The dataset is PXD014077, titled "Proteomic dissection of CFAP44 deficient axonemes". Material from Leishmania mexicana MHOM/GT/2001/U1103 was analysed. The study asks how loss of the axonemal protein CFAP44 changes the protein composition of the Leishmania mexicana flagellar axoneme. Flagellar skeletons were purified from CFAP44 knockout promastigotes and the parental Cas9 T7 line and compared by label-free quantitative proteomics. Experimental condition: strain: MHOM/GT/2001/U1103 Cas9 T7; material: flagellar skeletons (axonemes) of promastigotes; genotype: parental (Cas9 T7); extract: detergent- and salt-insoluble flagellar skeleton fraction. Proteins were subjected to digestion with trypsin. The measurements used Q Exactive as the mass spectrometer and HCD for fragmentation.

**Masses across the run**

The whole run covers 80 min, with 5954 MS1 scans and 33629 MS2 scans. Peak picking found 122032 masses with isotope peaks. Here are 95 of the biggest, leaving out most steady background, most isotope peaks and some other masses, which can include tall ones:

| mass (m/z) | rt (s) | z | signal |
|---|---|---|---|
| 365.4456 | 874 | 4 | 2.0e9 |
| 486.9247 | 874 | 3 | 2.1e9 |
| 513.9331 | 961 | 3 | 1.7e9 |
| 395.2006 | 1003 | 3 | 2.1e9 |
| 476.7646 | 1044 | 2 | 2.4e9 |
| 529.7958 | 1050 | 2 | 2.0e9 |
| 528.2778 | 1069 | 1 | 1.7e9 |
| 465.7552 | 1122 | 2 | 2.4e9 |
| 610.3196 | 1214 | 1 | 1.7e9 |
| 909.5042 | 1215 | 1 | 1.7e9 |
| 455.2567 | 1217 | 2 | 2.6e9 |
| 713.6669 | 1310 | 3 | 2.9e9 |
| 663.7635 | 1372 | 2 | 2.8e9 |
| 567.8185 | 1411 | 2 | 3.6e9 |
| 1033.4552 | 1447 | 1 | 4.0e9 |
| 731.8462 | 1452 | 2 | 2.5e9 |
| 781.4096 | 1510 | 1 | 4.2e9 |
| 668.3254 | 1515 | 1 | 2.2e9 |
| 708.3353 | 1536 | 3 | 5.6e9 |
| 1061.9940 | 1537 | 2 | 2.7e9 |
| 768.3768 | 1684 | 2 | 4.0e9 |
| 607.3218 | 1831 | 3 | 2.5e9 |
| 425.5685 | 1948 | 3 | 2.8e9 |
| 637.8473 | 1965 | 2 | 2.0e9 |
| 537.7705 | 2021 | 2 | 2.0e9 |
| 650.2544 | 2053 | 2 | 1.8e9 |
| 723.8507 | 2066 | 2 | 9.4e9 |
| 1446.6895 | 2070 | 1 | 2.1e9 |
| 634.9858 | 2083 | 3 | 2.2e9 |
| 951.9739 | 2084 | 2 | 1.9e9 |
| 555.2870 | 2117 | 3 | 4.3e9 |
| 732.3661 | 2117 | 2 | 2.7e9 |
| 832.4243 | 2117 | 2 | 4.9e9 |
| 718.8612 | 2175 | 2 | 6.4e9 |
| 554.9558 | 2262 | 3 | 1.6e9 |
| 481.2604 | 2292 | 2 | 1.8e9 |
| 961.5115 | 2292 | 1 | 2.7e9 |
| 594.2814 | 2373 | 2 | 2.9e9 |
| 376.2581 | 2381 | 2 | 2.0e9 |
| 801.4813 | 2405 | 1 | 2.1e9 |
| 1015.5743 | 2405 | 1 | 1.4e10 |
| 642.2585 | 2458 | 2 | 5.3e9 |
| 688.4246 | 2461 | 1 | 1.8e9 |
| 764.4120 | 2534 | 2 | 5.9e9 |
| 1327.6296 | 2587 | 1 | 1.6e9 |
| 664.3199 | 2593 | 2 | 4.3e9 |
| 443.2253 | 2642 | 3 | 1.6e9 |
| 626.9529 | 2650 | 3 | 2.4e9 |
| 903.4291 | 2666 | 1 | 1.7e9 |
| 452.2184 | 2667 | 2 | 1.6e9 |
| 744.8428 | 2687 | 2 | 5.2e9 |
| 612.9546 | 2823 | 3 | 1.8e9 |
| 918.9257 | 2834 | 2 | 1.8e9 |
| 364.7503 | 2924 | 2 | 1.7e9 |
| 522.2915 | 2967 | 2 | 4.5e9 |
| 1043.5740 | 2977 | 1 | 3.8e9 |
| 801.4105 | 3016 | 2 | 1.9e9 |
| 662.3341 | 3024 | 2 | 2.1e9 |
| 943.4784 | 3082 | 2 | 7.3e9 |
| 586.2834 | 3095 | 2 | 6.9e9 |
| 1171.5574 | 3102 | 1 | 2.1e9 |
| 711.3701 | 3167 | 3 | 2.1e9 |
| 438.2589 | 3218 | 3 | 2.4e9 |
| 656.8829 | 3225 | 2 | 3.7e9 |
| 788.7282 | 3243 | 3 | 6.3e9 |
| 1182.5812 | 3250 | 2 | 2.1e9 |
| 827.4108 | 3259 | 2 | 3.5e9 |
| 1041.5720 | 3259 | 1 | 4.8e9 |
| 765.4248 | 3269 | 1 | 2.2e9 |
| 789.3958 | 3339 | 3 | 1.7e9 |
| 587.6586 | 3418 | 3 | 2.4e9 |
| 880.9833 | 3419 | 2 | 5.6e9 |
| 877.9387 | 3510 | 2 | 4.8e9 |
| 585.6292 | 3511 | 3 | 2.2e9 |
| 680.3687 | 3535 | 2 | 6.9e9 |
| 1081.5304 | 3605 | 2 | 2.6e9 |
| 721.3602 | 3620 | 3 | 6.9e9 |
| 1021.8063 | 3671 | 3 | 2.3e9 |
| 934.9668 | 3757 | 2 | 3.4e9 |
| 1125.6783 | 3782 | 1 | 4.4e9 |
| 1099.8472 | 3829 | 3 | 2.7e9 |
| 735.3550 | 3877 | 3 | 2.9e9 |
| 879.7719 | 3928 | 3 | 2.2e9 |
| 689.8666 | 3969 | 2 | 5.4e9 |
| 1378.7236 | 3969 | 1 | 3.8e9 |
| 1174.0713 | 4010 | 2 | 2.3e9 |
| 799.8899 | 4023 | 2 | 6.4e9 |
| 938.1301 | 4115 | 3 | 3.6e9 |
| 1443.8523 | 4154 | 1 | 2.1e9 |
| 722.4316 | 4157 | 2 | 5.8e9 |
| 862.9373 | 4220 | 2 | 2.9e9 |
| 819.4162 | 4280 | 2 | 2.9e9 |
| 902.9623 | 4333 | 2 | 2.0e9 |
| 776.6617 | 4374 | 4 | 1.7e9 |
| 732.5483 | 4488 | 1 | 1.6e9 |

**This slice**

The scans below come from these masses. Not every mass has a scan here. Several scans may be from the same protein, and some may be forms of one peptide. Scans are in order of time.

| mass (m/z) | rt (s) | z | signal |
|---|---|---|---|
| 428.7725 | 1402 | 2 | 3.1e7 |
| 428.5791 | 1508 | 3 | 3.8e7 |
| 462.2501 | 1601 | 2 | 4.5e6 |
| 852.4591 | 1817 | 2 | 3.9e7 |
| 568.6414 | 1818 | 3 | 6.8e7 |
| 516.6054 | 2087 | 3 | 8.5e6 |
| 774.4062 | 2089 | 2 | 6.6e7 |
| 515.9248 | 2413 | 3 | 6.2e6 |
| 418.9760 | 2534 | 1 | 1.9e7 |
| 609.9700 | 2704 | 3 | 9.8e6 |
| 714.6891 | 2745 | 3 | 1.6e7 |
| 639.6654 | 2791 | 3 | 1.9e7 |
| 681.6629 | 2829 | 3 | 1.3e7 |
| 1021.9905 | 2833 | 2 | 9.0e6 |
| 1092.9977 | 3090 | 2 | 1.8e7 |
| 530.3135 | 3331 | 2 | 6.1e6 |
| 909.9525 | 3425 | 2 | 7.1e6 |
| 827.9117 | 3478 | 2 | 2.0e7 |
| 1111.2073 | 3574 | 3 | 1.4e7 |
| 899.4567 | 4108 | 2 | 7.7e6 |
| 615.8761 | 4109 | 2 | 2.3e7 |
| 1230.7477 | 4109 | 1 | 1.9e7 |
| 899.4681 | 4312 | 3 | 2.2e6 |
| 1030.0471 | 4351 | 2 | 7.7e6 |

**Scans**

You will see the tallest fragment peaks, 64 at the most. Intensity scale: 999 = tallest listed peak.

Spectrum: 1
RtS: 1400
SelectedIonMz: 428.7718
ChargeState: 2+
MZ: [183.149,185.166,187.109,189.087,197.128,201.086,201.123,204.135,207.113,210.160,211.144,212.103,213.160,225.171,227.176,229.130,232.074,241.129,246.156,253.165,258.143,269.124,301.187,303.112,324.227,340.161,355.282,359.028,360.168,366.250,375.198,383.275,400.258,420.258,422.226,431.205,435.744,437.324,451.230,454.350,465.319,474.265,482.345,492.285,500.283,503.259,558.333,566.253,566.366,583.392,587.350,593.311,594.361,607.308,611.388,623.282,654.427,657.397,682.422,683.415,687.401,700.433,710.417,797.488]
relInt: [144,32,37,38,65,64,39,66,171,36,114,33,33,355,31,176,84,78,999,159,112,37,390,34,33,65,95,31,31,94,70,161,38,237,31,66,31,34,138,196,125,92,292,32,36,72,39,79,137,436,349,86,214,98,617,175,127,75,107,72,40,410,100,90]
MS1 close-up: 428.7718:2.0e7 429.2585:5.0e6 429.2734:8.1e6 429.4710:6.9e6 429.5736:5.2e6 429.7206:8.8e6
Assignment: RLLVEAR
ID confidence: confident
Source protein: CCR4-NOT transcription complex subunit 11 (LMXM_23_0020, E9AW01)
Fragment annotation:
ion	m/z
internal LV-CO	185.166
internal EA	201.086
internal LV	213.160
internal LL	227.176
y2-NH3	229.130
y2	246.156
b2-NH3	253.165
a3	355.282
b3-NH3	366.250
y3	375.198
b3	383.275
precursor-NH3++	420.258
a4	454.350
b4-NH3	465.319
y4	474.265
b4	482.345
a5	583.392
y5	587.350
b5-NH3	594.361
b5	611.388
a6	654.427
b6	682.422
y6	700.433

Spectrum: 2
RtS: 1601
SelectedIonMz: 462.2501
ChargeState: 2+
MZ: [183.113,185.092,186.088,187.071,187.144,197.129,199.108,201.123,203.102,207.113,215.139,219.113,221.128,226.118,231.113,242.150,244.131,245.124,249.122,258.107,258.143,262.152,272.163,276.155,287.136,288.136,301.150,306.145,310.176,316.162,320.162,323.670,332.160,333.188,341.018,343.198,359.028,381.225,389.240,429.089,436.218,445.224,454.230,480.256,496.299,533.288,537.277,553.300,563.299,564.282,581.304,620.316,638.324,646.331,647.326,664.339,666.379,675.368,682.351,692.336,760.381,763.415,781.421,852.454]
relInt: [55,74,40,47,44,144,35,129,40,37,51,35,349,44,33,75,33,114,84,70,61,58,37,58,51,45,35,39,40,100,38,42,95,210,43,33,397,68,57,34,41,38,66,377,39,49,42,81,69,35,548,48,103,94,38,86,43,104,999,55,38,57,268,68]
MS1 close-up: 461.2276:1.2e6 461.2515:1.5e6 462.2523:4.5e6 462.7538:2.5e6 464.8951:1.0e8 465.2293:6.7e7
Assignment: AAVTTFASR
ID confidence: confident
Source protein: NUP-1 protein (LMXM_27_1820, E9AZ84)
Fragment annotation:
ion	m/z
internal VT-H2O	183.113
internal TT-H2O	185.092
internal VT	201.123
internal TT	203.102
internal FA	219.113
internal TF-CO	221.128
internal TF-H2O	231.113
b3	242.150
y2-NH3	245.124
internal TF	249.122
y2	262.152
internal FAS-H2O	288.136
internal FAS	306.145
y3-NH3	316.162
internal TFA	320.162
y3	333.188
b4	343.198
y4	480.256
y5-H2O	563.299
y5-NH3	564.282
y5	581.304
y6-H2O	664.339
y6	682.351
y7-H2O	763.415
y7	781.421
y8	852.454

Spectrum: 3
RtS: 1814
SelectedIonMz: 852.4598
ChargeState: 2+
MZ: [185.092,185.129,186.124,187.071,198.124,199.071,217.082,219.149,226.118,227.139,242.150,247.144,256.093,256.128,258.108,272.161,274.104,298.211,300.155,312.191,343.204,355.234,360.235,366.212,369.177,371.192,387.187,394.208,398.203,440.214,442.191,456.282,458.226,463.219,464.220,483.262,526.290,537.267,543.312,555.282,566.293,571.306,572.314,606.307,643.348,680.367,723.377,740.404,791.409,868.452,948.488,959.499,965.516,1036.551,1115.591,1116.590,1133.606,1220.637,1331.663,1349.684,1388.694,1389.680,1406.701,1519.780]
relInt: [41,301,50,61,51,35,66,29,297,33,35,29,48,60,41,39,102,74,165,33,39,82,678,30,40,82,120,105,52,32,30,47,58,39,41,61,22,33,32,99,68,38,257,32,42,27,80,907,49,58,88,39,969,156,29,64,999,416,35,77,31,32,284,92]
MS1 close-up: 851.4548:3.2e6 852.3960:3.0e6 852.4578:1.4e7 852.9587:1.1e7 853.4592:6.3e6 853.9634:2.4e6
Assignment: AILGESPAPQPAPDGKR
ID confidence: confident
Source protein: Elongation of fatty acids protein (LMXM_14_0670, E9APR2)
Fragment annotation:
ion	m/z
internal SP	185.092
b2	185.129
internal GK	186.124
internal GE	187.071
internal PQ-CO	198.124
internal ES-H2O	199.071
internal ES	217.082
internal PQ	226.118
internal GES-H2O	256.093
internal SPA	256.128
internal GES	274.104
b3	298.211
internal LGE	300.155
y3-NH3	343.204
b4	355.234
y3	360.235
internal LGES	387.187
internal PAPQ	394.208
internal PDGK	398.203
y9++	483.262
a6	543.312
y5-NH3	555.282
internal PAPDGK	566.293
b6	571.306
y5	572.314
y6	643.348
y7-NH3	723.377
y7	740.404
y9-NH3	948.488
y9	965.516
y10	1036.551
y11-NH3	1116.590
y11	1133.606
y12	1220.637
y13-H2O	1331.663
y13	1349.684
y14-H2O	1388.694
y14-NH3	1389.680
y14	1406.701
y15	1519.780

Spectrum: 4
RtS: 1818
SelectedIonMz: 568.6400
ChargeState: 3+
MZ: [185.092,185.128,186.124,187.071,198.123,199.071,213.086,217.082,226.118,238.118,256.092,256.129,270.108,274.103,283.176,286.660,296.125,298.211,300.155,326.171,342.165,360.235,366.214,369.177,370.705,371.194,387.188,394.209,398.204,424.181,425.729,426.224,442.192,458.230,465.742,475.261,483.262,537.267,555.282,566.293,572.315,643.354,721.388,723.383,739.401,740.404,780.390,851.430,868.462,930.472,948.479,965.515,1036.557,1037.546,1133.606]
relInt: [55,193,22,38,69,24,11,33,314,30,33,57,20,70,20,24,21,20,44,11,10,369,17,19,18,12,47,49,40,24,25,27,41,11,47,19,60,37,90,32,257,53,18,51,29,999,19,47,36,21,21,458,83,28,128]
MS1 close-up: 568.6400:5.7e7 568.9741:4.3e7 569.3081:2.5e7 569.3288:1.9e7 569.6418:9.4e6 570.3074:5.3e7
Same neutral mass as scan 3, at another charge and at about the same time. Recurring here: scan 3's y3, y5, y6, y7, y9, y9++, y10 and y11.
Assignment: AILGESPAPQPAPDGKR
ID confidence: confident
Source protein: Elongation of fatty acids protein (LMXM_14_0670, E9APR2)
Fragment annotation:
ion	m/z
internal SP	185.092
b2	185.128
internal GK	186.124
internal GE	187.071
internal PQ-CO	198.123
internal ES-H2O	199.071
internal PD	213.086
internal ES	217.082
internal PQ	226.118
internal SPA-H2O	238.118
internal GES-H2O	256.092
internal SPA	256.129
internal PDG	270.108
internal GES	274.103
y5++	286.660
b3	298.211
internal LGE	300.155
y3	360.235
y7++	370.705
internal LGES	387.188
internal PAPQ	394.209
internal PDGK	398.204
y8-H2O++	425.729
y8-NH3++	426.224
y4-NH3	458.230
y4	475.261
y9++	483.262
y5-NH3	555.282
internal PAPDGK	566.293
y5	572.315
y6	643.354
b8-H2O	721.388
y7-NH3	723.383
b8	739.401
y7	740.404
y8-NH3	851.430
y8	868.462
y9	965.515
y10	1036.557
y11	1133.606

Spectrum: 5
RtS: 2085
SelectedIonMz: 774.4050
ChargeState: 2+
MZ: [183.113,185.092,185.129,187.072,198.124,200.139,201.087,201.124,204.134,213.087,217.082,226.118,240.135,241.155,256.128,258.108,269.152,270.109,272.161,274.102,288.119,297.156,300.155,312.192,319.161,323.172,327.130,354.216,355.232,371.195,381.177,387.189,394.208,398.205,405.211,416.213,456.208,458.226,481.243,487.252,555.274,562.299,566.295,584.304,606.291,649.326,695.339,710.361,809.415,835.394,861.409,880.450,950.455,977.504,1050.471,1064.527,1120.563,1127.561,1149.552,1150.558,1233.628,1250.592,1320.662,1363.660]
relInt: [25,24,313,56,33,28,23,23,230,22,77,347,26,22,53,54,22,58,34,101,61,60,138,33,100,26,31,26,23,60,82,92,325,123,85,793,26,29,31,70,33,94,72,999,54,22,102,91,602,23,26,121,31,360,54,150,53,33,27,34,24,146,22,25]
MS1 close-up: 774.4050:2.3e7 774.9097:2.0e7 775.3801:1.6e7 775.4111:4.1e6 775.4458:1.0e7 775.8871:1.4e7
Compared with scan 4, this peptide measures about 156.10 Da lighter. Shared peaks include that scan's b2. Shifted by that mass: that scan's y3 to 204.134 (y2 here), y4 to 319.161 (y3 here), y5 to 416.213 (y4 here), y6 to 487.252 (y5 here), y7 to 584.304 (y6 here).
Assignment: AILGESPAPQPAPDGK
ID confidence: confident
Source protein: Elongation of fatty acids protein (LMXM_14_0670, E9APR2)
Fragment annotation:
ion	m/z
internal SP	185.092
b2	185.129
internal GE	187.072
internal PQ-CO	198.124
y2	204.134
internal PD	213.087
internal ES	217.082
internal PQ	226.118
internal SPA	256.128
internal PDG	270.109
internal GES	274.102
internal APQ	297.156
internal LGE	300.155
y3	319.161
internal PQP	323.172
b4	355.232
internal PAPD	381.177
internal LGES	387.189
internal PAPQ	394.208
y4-H2O	398.205
y8++	405.211
y4	416.213
y5	487.252
internal PAPQPA	562.299
y6-H2O	566.295
y6	584.304
internal PQPAPD	606.291
y7-NH3	695.339
y8	809.415
y9	880.450
y10	977.504
y11	1064.527
y13	1250.592

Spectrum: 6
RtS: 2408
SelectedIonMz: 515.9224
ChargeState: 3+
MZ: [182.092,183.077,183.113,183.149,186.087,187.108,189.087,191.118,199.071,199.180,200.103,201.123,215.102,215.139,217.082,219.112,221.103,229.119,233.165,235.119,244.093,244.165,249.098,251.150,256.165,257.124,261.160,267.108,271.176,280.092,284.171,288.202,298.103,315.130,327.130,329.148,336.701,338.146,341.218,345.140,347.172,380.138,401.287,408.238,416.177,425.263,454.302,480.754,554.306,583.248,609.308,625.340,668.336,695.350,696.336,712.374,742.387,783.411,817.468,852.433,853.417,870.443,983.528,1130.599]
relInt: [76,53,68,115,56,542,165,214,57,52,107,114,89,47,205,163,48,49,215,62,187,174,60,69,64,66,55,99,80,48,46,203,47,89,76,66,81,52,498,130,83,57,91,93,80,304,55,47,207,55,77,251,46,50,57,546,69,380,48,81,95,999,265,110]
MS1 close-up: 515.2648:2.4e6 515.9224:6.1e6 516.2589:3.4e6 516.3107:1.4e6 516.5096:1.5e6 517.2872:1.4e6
Assignment: TDQAFLSASAEHLR
ID confidence: probable
Source protein: TOG domain-containing protein (LMXM_18_0820, E9ARL9)
Fragment annotation:
ion	m/z
internal LS-H2O	183.113
a2	189.087
internal AF-CO	191.118
b2-H2O	199.071
internal QA	200.103
internal LS	201.123
b2	217.082
internal AF	219.112
internal FL-CO	233.165
internal DQ	244.093
internal EH-H2O	249.098
internal HL	251.150
internal FL	261.160
internal EH	267.108
y2-NH3	271.176
y2	288.202
internal DQA	315.130
b3-H2O	327.130
internal AEH	338.146
b3	345.140
internal QAF	347.172
y3-NH3	408.238
b4	416.177
y3	425.263
y4	554.306
y5	625.340
y6-NH3	695.350
y6	712.374
y7	783.411
y8-H2O	852.433
y8-NH3	853.417
y8	870.443
y9	983.528
y10	1130.599

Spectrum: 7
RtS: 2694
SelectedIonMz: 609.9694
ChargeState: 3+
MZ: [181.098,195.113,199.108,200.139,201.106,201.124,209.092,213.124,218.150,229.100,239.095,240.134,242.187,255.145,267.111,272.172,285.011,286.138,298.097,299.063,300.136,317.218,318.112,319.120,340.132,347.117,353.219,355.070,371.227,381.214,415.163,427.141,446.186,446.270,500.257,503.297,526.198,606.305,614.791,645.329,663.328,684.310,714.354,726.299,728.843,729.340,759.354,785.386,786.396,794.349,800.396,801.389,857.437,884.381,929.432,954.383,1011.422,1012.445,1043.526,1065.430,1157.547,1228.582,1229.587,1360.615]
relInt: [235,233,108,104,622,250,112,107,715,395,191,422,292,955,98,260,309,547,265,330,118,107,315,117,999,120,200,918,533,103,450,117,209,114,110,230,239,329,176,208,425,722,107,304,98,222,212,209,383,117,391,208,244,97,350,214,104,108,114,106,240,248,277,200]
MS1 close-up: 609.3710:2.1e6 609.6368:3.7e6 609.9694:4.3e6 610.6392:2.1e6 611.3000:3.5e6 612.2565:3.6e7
Assignment: IKEPMADIEHC[Carbamidomethyl]WVAK as its M+1 isotope
ID confidence: confident
Source protein: CCR4-NOT transcription complex subunit 11 (LMXM_23_0020, E9AW01)
Fragment annotation:
ion	m/z
y2-H2O	200.139
y2-NH3	201.124
y2	218.150
b2	242.187
internal PMA	300.136
y3	317.218
internal MAD	318.112
b3-H2O	353.219
b3	371.227
internal PMAD	415.163
internal EHC[Carbamidomethyl]	427.141
internal C[Carbamidomethyl]WV	446.186
y4	503.297
y10++	614.791
y5	663.328
y12++	728.843
y12++ isotope	729.340
b7	785.386
b7 isotope	786.396
y6	800.396
y7	929.432
y9	1157.547
y10	1228.582
y10 isotope	1229.587

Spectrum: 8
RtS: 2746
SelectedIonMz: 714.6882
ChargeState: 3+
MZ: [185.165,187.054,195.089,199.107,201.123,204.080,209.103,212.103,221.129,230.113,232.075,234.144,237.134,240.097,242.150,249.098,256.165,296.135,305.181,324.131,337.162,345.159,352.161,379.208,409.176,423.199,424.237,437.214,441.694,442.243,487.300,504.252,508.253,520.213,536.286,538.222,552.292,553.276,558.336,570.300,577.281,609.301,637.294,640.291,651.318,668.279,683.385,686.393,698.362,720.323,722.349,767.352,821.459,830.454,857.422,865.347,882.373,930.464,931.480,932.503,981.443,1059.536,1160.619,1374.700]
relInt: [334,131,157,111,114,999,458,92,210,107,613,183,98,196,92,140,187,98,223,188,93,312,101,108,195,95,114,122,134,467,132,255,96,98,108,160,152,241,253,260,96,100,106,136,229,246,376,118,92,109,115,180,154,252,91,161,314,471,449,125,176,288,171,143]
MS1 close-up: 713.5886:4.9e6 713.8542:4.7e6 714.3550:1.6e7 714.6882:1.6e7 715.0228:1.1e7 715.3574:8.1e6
Assignment: none found

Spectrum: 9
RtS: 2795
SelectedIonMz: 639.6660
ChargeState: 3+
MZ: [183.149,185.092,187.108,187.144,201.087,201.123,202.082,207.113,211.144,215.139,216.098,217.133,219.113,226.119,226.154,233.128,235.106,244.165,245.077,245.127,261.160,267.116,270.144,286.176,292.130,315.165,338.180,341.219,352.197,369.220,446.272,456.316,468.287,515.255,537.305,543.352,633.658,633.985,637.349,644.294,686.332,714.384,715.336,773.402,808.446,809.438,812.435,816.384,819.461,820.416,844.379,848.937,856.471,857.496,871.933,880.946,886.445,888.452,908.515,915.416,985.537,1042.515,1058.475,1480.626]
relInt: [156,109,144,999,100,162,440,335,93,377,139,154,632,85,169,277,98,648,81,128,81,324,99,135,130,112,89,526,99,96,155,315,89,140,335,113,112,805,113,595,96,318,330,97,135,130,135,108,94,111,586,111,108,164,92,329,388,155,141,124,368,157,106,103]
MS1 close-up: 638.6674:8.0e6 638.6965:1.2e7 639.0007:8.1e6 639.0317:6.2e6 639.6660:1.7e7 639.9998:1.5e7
Assignment: RSEAAEAEASALREALSR
ID confidence: probable
Source protein: NUP-1 protein (LMXM_27_1820, E9AZ84)
Fragment annotation:
ion	m/z
y2-NH3	245.127
y4	446.272
b5	515.255
y10++	537.305
precursor-H2O+++	633.658
precursor-NH3+++	633.985
y12++	637.349
b6	644.294
y6-NH3	714.384
b7	715.336
a8	816.384
b8	844.379
b17++	871.933
y17++	880.946
b9	915.416
y9-NH3	985.537

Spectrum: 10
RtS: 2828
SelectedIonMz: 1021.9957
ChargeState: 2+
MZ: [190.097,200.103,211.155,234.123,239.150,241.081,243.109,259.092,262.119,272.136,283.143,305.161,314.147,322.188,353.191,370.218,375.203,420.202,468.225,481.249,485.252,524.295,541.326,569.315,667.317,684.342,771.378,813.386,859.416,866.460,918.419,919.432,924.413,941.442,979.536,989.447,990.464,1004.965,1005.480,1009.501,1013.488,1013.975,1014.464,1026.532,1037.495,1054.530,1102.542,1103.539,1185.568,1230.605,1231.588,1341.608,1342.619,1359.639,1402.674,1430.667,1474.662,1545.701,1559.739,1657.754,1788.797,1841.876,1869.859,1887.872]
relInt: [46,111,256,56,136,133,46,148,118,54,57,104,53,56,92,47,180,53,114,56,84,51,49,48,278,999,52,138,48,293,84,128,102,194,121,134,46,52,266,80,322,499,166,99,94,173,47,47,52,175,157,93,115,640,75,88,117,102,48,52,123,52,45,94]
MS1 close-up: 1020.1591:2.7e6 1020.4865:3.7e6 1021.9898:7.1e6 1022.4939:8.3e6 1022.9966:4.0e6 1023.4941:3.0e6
Assignment: RVNQADEQLMSSAQYFR
ID confidence: confident
Source protein: TOG domain-containing protein (LMXM_18_0820, E9ARL9)
Fragment annotation:
ion	m/z
internal QA	200.103
b2-NH3	239.150
internal NQ	243.109
y2-NH3	305.161
internal NQA	314.147
y2	322.188
b3-NH3	353.191
b3	370.218
y3-NH3	468.225
b4-NH3	481.249
y3	485.252
b5	569.315
b6-NH3	667.317
b6	684.342
y6	771.378
b7	813.386
b8-NH3	924.413
b8	941.442
y8	989.447
a9	1026.532
b9-NH3	1037.495
b9	1054.530
y9	1102.542
y9 isotope	1103.539
b10	1185.568
y10	1230.605
b12-H2O	1341.608
b12-NH3	1342.619
b12	1359.639
a13	1402.674
b13	1430.667
y12	1474.662
y13	1545.701
y16-NH3	1869.859

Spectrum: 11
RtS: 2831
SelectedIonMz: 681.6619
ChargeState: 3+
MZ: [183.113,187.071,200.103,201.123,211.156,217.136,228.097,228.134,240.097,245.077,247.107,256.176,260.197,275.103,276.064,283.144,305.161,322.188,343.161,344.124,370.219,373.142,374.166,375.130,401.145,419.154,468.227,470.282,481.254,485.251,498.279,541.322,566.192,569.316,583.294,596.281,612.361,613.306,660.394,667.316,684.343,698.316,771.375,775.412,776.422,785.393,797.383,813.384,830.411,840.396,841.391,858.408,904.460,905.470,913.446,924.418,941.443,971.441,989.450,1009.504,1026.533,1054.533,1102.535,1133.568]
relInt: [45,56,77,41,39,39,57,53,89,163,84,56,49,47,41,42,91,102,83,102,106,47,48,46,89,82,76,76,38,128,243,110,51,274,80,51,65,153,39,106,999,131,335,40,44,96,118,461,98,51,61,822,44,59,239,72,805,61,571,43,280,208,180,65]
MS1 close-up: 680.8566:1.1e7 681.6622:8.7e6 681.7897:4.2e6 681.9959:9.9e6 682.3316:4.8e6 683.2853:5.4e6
The same neutral mass as scan 10, at another charge and at about the same time. Recurring here: scan 10's b7, b8, b9, y2, y3, y6, y8 and y9.
Assignment: RVNQADEQLMSSAQYFR
ID confidence: confident
Source protein: TOG domain-containing protein (LMXM_18_0820, E9ARL9)
Fragment annotation:
ion	m/z
internal AD	187.071
internal QA	200.103
internal DE	245.077
b2	256.176
y2-NH3	305.161
y2	322.188
b3	370.219
internal SSAQ	374.166
y3-NH3	468.227
a4	470.282
b4-NH3	481.254
y3	485.251
b4	498.279
a5	541.322
b5	569.316
y4-NH3	596.281
y4	613.306
b6-NH3	667.316
b6	684.343
y6	771.375
a7	785.393
b7	813.384
y7-H2O	840.396
y7-NH3	841.391
y7	858.408
a8	913.446
b8-NH3	924.418
b8	941.443
y8-H2O	971.441
y8	989.450
a9	1026.533
b9	1054.533
y9	1102.535

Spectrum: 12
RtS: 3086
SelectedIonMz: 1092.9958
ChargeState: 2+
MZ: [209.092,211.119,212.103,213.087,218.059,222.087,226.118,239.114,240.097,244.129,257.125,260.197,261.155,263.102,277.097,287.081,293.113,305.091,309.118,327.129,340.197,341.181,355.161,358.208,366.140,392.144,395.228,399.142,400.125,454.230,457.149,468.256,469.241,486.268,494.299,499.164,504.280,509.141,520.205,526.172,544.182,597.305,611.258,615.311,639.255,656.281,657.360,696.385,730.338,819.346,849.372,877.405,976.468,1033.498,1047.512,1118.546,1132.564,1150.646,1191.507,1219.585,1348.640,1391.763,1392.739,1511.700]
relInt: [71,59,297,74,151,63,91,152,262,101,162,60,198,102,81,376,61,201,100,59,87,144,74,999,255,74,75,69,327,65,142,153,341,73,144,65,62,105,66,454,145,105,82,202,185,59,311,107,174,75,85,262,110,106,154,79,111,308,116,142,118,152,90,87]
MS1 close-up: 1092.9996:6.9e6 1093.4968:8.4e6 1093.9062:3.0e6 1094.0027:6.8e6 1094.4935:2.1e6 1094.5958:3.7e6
Assignment: QQC[Carbamidomethyl]GSLYETAAVFDEQPNK
ID confidence: confident
Source protein: CCR4-NOT transcription complex subunit 11 (LMXM_23_0020, E9AW01)
Fragment annotation:
ion	m/z
internal PN	212.103
internal C[Carbamidomethyl]G	218.059
internal QP	226.118
b2-H2O	239.114
b2-NH3	240.097
y2-NH3	244.129
b2	257.125
y2	261.155
internal FD	263.102
internal C[Carbamidomethyl]GS-H2O	287.081
internal YE	293.113
internal C[Carbamidomethyl]GS	305.091
y3-H2O	340.197
y3-NH3	341.181
internal EQP	355.161
y3	358.208
internal FDE	392.144
b3-H2O	399.142
b3-NH3	400.125
b4-NH3	457.149
y4-H2O	468.256
y4-NH3	469.241
y4	486.268
internal FDEQ	520.205
b5-NH3	544.182
y5-H2O	597.305
y5	615.311
b6-H2O	656.281
y6	730.338
b7-H2O	819.346
y7	877.405
y8	976.468
y9	1047.512
y10	1118.546
b11-H2O	1191.507
y11	1219.585
y12	1348.640
y13	1511.700

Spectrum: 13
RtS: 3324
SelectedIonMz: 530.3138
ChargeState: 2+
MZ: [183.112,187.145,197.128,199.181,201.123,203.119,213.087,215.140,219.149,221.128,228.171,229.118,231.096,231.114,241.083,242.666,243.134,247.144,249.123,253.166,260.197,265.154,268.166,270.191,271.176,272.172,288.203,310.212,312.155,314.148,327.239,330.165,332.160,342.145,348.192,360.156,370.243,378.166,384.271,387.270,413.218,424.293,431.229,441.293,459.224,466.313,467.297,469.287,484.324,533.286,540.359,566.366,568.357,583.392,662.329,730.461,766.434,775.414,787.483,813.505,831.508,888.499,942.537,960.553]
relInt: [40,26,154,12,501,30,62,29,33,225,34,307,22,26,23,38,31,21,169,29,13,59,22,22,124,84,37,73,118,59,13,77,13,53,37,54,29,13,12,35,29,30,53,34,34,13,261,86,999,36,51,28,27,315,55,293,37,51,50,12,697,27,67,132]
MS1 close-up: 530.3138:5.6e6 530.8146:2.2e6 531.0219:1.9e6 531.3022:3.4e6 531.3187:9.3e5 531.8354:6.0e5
Assignment: VETFVPVLR
ID confidence: confident
Source protein: TOG domain-containing protein (LMXM_18_0820, E9ARL9)
Fragment annotation:
ion	m/z
internal VP	197.128
a2	201.123
internal ET-H2O	213.087
internal FV-CO	219.149
internal TF-CO	221.128
b2	229.118
internal ET	231.096
internal TF-H2O	231.114
y4++	242.666
internal FV	247.144
internal TF	249.123
y2-H2O	270.191
y2-NH3	271.176
y2	288.203
internal PVL	310.212
b3-H2O	312.155
b3	330.165
internal TFV	348.192
internal ETF-H2O	360.156
y3-NH3	370.243
internal ETF	378.166
y3	387.270
b4-H2O	459.224
y4-H2O	466.313
y4-NH3	467.297
y4	484.324
y5-NH3	566.366
y5	583.392
y6	730.461
y7-H2O	813.505
y7	831.508
y8-H2O	942.537
y8	960.553

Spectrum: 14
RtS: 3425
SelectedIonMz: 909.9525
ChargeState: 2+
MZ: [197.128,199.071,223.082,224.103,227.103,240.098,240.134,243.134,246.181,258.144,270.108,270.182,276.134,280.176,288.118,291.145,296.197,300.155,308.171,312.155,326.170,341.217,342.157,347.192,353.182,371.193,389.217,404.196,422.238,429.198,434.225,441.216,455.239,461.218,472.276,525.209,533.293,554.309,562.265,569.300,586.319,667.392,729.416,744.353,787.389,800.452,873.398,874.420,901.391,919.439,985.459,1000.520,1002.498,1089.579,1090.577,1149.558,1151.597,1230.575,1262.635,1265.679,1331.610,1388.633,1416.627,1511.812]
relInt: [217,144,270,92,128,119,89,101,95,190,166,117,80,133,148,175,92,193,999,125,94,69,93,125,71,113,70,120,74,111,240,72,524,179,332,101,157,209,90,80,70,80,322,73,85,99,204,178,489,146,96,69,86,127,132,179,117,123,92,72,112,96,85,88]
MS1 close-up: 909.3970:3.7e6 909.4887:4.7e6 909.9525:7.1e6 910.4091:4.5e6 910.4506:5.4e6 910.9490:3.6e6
Assignment: ADLEQLFQSSNNPEVK
ID confidence: confident
Source protein: CCR4-NOT transcription complex subunit 11 (LMXM_23_0020, E9AW01)
Fragment annotation:
ion	m/z
y2	246.181
b3	300.155
b4	429.198
y4	472.276
y5	586.319
y7	787.389
y8	874.420
y9-NH3	985.459
y10	1149.558
y11	1262.635

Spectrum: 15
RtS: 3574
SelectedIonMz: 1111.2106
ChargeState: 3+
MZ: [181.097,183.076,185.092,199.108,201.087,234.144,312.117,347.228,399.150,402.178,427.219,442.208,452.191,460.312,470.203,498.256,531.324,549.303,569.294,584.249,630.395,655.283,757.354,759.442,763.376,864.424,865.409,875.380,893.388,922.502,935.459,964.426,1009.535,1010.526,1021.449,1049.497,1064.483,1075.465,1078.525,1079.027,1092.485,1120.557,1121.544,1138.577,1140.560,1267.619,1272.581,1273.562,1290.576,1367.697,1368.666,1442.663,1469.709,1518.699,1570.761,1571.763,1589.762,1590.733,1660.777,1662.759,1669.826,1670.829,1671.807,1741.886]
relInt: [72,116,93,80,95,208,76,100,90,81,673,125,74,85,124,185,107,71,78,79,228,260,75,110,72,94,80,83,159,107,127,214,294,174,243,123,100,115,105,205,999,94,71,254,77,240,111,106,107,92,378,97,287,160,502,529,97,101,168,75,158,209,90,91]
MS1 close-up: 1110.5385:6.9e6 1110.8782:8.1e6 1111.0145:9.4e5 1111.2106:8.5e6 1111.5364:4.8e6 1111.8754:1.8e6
Assignment: no reliable match

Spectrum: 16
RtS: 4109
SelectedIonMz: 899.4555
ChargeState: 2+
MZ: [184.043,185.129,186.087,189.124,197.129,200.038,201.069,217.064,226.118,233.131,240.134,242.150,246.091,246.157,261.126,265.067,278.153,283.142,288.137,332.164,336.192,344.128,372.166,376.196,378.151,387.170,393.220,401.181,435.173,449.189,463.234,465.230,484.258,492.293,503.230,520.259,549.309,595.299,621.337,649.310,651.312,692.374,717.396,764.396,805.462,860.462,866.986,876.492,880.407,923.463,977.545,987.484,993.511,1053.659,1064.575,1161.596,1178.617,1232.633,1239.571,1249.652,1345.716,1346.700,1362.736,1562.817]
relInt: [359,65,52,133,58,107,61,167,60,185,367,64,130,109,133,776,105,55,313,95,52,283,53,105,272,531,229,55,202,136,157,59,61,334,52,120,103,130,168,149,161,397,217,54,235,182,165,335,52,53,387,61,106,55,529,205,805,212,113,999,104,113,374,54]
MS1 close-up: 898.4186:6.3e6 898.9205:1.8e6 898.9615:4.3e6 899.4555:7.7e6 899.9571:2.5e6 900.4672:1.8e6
Assignment: unknown

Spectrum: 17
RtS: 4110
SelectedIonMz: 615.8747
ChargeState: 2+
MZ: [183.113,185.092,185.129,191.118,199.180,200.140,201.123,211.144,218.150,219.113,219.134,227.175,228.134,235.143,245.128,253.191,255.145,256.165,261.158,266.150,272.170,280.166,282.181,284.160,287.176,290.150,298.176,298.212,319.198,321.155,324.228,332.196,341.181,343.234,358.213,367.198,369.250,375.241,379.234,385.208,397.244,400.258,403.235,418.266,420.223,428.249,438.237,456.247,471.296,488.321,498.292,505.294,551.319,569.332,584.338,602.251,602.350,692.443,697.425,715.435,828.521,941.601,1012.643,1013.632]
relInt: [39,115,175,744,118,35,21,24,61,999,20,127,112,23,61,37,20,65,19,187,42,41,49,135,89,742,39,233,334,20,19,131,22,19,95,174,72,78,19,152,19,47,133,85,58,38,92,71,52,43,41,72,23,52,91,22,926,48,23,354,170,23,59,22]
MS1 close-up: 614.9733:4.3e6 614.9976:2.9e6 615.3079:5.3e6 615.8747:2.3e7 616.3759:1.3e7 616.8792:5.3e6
Assignment: AFALLLPSVTAK
ID confidence: confident
Source protein: CCR4-NOT transcription complex subunit 11 (LMXM_23_0020, E9AW01)
Fragment annotation:
ion	m/z
internal PS	185.092
internal AL	185.129
a2	191.118
internal LL-CO	199.180
y2-H2O	200.140
y2-NH3	201.123
internal LP	211.144
y2	218.150
b2	219.113
internal LL	227.175
internal PSV-H2O	266.150
internal LPS-H2O	280.166
internal PSV	284.160
b3	290.150
internal LPS	298.176
internal ALL	298.212
y3	319.198
internal LLP	324.228
internal FAL	332.196
a4	375.241
internal PSVT	385.208
internal LPSV	397.244
y4-H2O	400.258
b4	403.235
y4	418.266
internal PSVTA	456.247
y5	505.294
y6-H2O	584.338
y6	602.350
y7-H2O	697.425
y7	715.435
y8	828.521
y9	941.601
y10	1012.643

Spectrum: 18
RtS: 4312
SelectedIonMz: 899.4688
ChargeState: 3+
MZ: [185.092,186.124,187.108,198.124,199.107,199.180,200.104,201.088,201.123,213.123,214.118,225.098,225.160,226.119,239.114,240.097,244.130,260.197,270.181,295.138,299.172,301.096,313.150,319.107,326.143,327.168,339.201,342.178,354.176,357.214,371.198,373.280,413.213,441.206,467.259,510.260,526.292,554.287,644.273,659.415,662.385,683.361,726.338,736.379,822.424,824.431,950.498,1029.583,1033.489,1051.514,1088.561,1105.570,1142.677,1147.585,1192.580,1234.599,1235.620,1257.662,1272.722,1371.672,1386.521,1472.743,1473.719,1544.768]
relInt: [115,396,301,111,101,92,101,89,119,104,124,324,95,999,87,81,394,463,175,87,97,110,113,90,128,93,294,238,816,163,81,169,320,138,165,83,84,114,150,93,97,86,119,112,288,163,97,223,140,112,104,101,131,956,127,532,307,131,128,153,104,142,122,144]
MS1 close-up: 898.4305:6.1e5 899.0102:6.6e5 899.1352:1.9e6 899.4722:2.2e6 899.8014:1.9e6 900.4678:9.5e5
Assignment: LGVSPQQLSELATHSPEVC[Carbamidomethyl]ASMLLK as its M+1 isotope
ID confidence: probable
Source protein: CCR4-NOT transcription complex subunit 11 (LMXM_23_0020, E9AW01)
Fragment annotation:
ion	m/z
internal GVS-H2O	226.119
internal GVS	244.130
y2	260.197
b3	270.181
internal SPQ-H2O	295.138
internal C[Carbamidomethyl]AS-H2O	301.096
internal SPQ	313.150
internal C[Carbamidomethyl]AS	319.107
internal THS	326.143
b4-H2O	339.201
internal PQQ	354.176
b4	357.214
y3	373.280
internal SPQQ	441.206
internal PQQL	467.259
internal PEVC[Carbamidomethyl]AS	644.273
y6	662.385
y7	822.424
y9-NH3	1033.489
y10	1147.585
y11	1234.599
y12	1371.672
y13	1472.743

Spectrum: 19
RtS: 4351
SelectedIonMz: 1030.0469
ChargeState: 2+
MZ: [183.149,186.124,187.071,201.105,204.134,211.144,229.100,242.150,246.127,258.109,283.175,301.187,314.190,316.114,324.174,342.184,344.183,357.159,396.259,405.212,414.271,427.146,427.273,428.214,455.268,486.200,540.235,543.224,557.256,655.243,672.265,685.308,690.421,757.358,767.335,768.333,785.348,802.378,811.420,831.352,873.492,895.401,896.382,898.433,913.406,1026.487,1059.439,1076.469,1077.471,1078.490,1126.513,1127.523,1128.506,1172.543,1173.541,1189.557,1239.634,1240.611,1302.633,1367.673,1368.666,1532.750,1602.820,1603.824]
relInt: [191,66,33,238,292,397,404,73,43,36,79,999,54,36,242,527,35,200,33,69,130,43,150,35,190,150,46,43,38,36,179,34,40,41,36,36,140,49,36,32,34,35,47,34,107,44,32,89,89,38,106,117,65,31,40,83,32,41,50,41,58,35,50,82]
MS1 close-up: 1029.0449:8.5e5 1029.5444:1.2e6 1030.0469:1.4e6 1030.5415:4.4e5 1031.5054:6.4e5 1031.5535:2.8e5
Assignment: LPMLPMQEGELQYLLPGK as its M+2 isotope
ID confidence: confident
Source protein: CCR4-NOT transcription complex subunit 11 (LMXM_23_0020, E9AW01)
Fragment annotation:
ion	m/z
a2	183.149
y2-H2O	186.124
internal EG	187.071
internal PM-CO	201.105
y2	204.134
b2	211.144
internal PM	229.100
internal LQ	242.150
internal QE	258.109
y3-H2O	283.175
y3	301.187
a3	314.190
internal EGE	316.114
b3-H2O	324.174
b3	342.184
internal PMQ	357.159
y4-H2O	396.259
internal LQY	405.212
y4	414.271
a4	427.273
internal GELQ	428.214
b4	455.268
internal PMQE	486.200
internal PMQEG	543.224
internal PMQEGE	672.265
y6	690.421
b7	811.420
b12	1367.673
b12 isotope	1368.666
y14	1602.820
y14 isotope	1603.824

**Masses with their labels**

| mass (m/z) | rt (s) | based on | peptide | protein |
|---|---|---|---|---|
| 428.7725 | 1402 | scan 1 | RLLVEAR | CCR4-NOT transcription complex subunit 11 (E9AW01) |
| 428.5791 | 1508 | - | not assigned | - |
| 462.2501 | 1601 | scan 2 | AAVTTFASR | NUP-1 protein (E9AZ84) |
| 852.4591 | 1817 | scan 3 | AILGESPAPQPAPDGKR | Elongation of fatty acids protein (E9APR2) |
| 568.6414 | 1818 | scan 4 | AILGESPAPQPAPDGKR | Elongation of fatty acids protein (E9APR2) |
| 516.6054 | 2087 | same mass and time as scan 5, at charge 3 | AILGESPAPQPAPDGK | Elongation of fatty acids protein (E9APR2) |
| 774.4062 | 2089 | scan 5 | AILGESPAPQPAPDGK | Elongation of fatty acids protein (E9APR2) |
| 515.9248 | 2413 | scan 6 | TDQAFLSASAEHLR | TOG domain-containing protein (E9ARL9) |
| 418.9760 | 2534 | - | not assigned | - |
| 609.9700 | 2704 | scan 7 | IKEPMADIEHC[Carbamidomethyl]WVAK as its M+1 isotope | CCR4-NOT transcription complex subunit 11 (E9AW01) |
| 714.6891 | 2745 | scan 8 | not assigned | - |
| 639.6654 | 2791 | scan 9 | RSEAAEAEASALREALSR | NUP-1 protein (E9AZ84) |
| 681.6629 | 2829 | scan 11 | RVNQADEQLMSSAQYFR | TOG domain-containing protein (E9ARL9) |
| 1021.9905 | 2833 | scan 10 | RVNQADEQLMSSAQYFR | TOG domain-containing protein (E9ARL9) |
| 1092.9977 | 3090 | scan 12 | QQC[Carbamidomethyl]GSLYETAAVFDEQPNK | CCR4-NOT transcription complex subunit 11 (E9AW01) |
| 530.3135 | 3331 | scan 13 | VETFVPVLR | TOG domain-containing protein (E9ARL9) |
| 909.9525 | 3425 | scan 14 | ADLEQLFQSSNNPEVK | CCR4-NOT transcription complex subunit 11 (E9AW01) |
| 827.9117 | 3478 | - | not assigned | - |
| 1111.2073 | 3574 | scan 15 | not assigned | - |
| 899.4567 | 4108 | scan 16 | not assigned | - |
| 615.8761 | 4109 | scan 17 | AFALLLPSVTAK | CCR4-NOT transcription complex subunit 11 (E9AW01) |
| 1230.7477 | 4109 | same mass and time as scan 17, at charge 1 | AFALLLPSVTAK | CCR4-NOT transcription complex subunit 11 (E9AW01) |
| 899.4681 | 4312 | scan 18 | LGVSPQQLSELATHSPEVC[Carbamidomethyl]ASMLLK as its M+1 isotope | CCR4-NOT transcription complex subunit 11 (E9AW01) |
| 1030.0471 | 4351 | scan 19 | LPMLPMQEGELQYLLPGK as its M+2 isotope | CCR4-NOT transcription complex subunit 11 (E9AW01) |

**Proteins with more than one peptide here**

- Scans 1, 7, 12, 14, 17, 18 and 19: 7 peptides of CCR4-NOT transcription complex subunit 11 (LMXM_23_0020, E9AW01). These scans cover residues 128-142, 146-194, 214-220, 244-268 and 360-375 of its 383 residues.
- Scans 2 and 9: 2 peptides of NUP-1 protein (LMXM_27_1820, E9AZ84). These scans cover residues 862-870 and 891-908 of its 2269 residues.
- Scans 3, 4 and 5: 2 peptides of Elongation of fatty acids protein (LMXM_14_0670, E9APR2). These scans cover residues 44-60 of its 294 residues.
- Scans 6, 10, 11 and 13: 3 peptides of TOG domain-containing protein (LMXM_18_0820, E9ARL9). These scans cover residues 2542-2555 and 2591-2616 of its 2661 residues.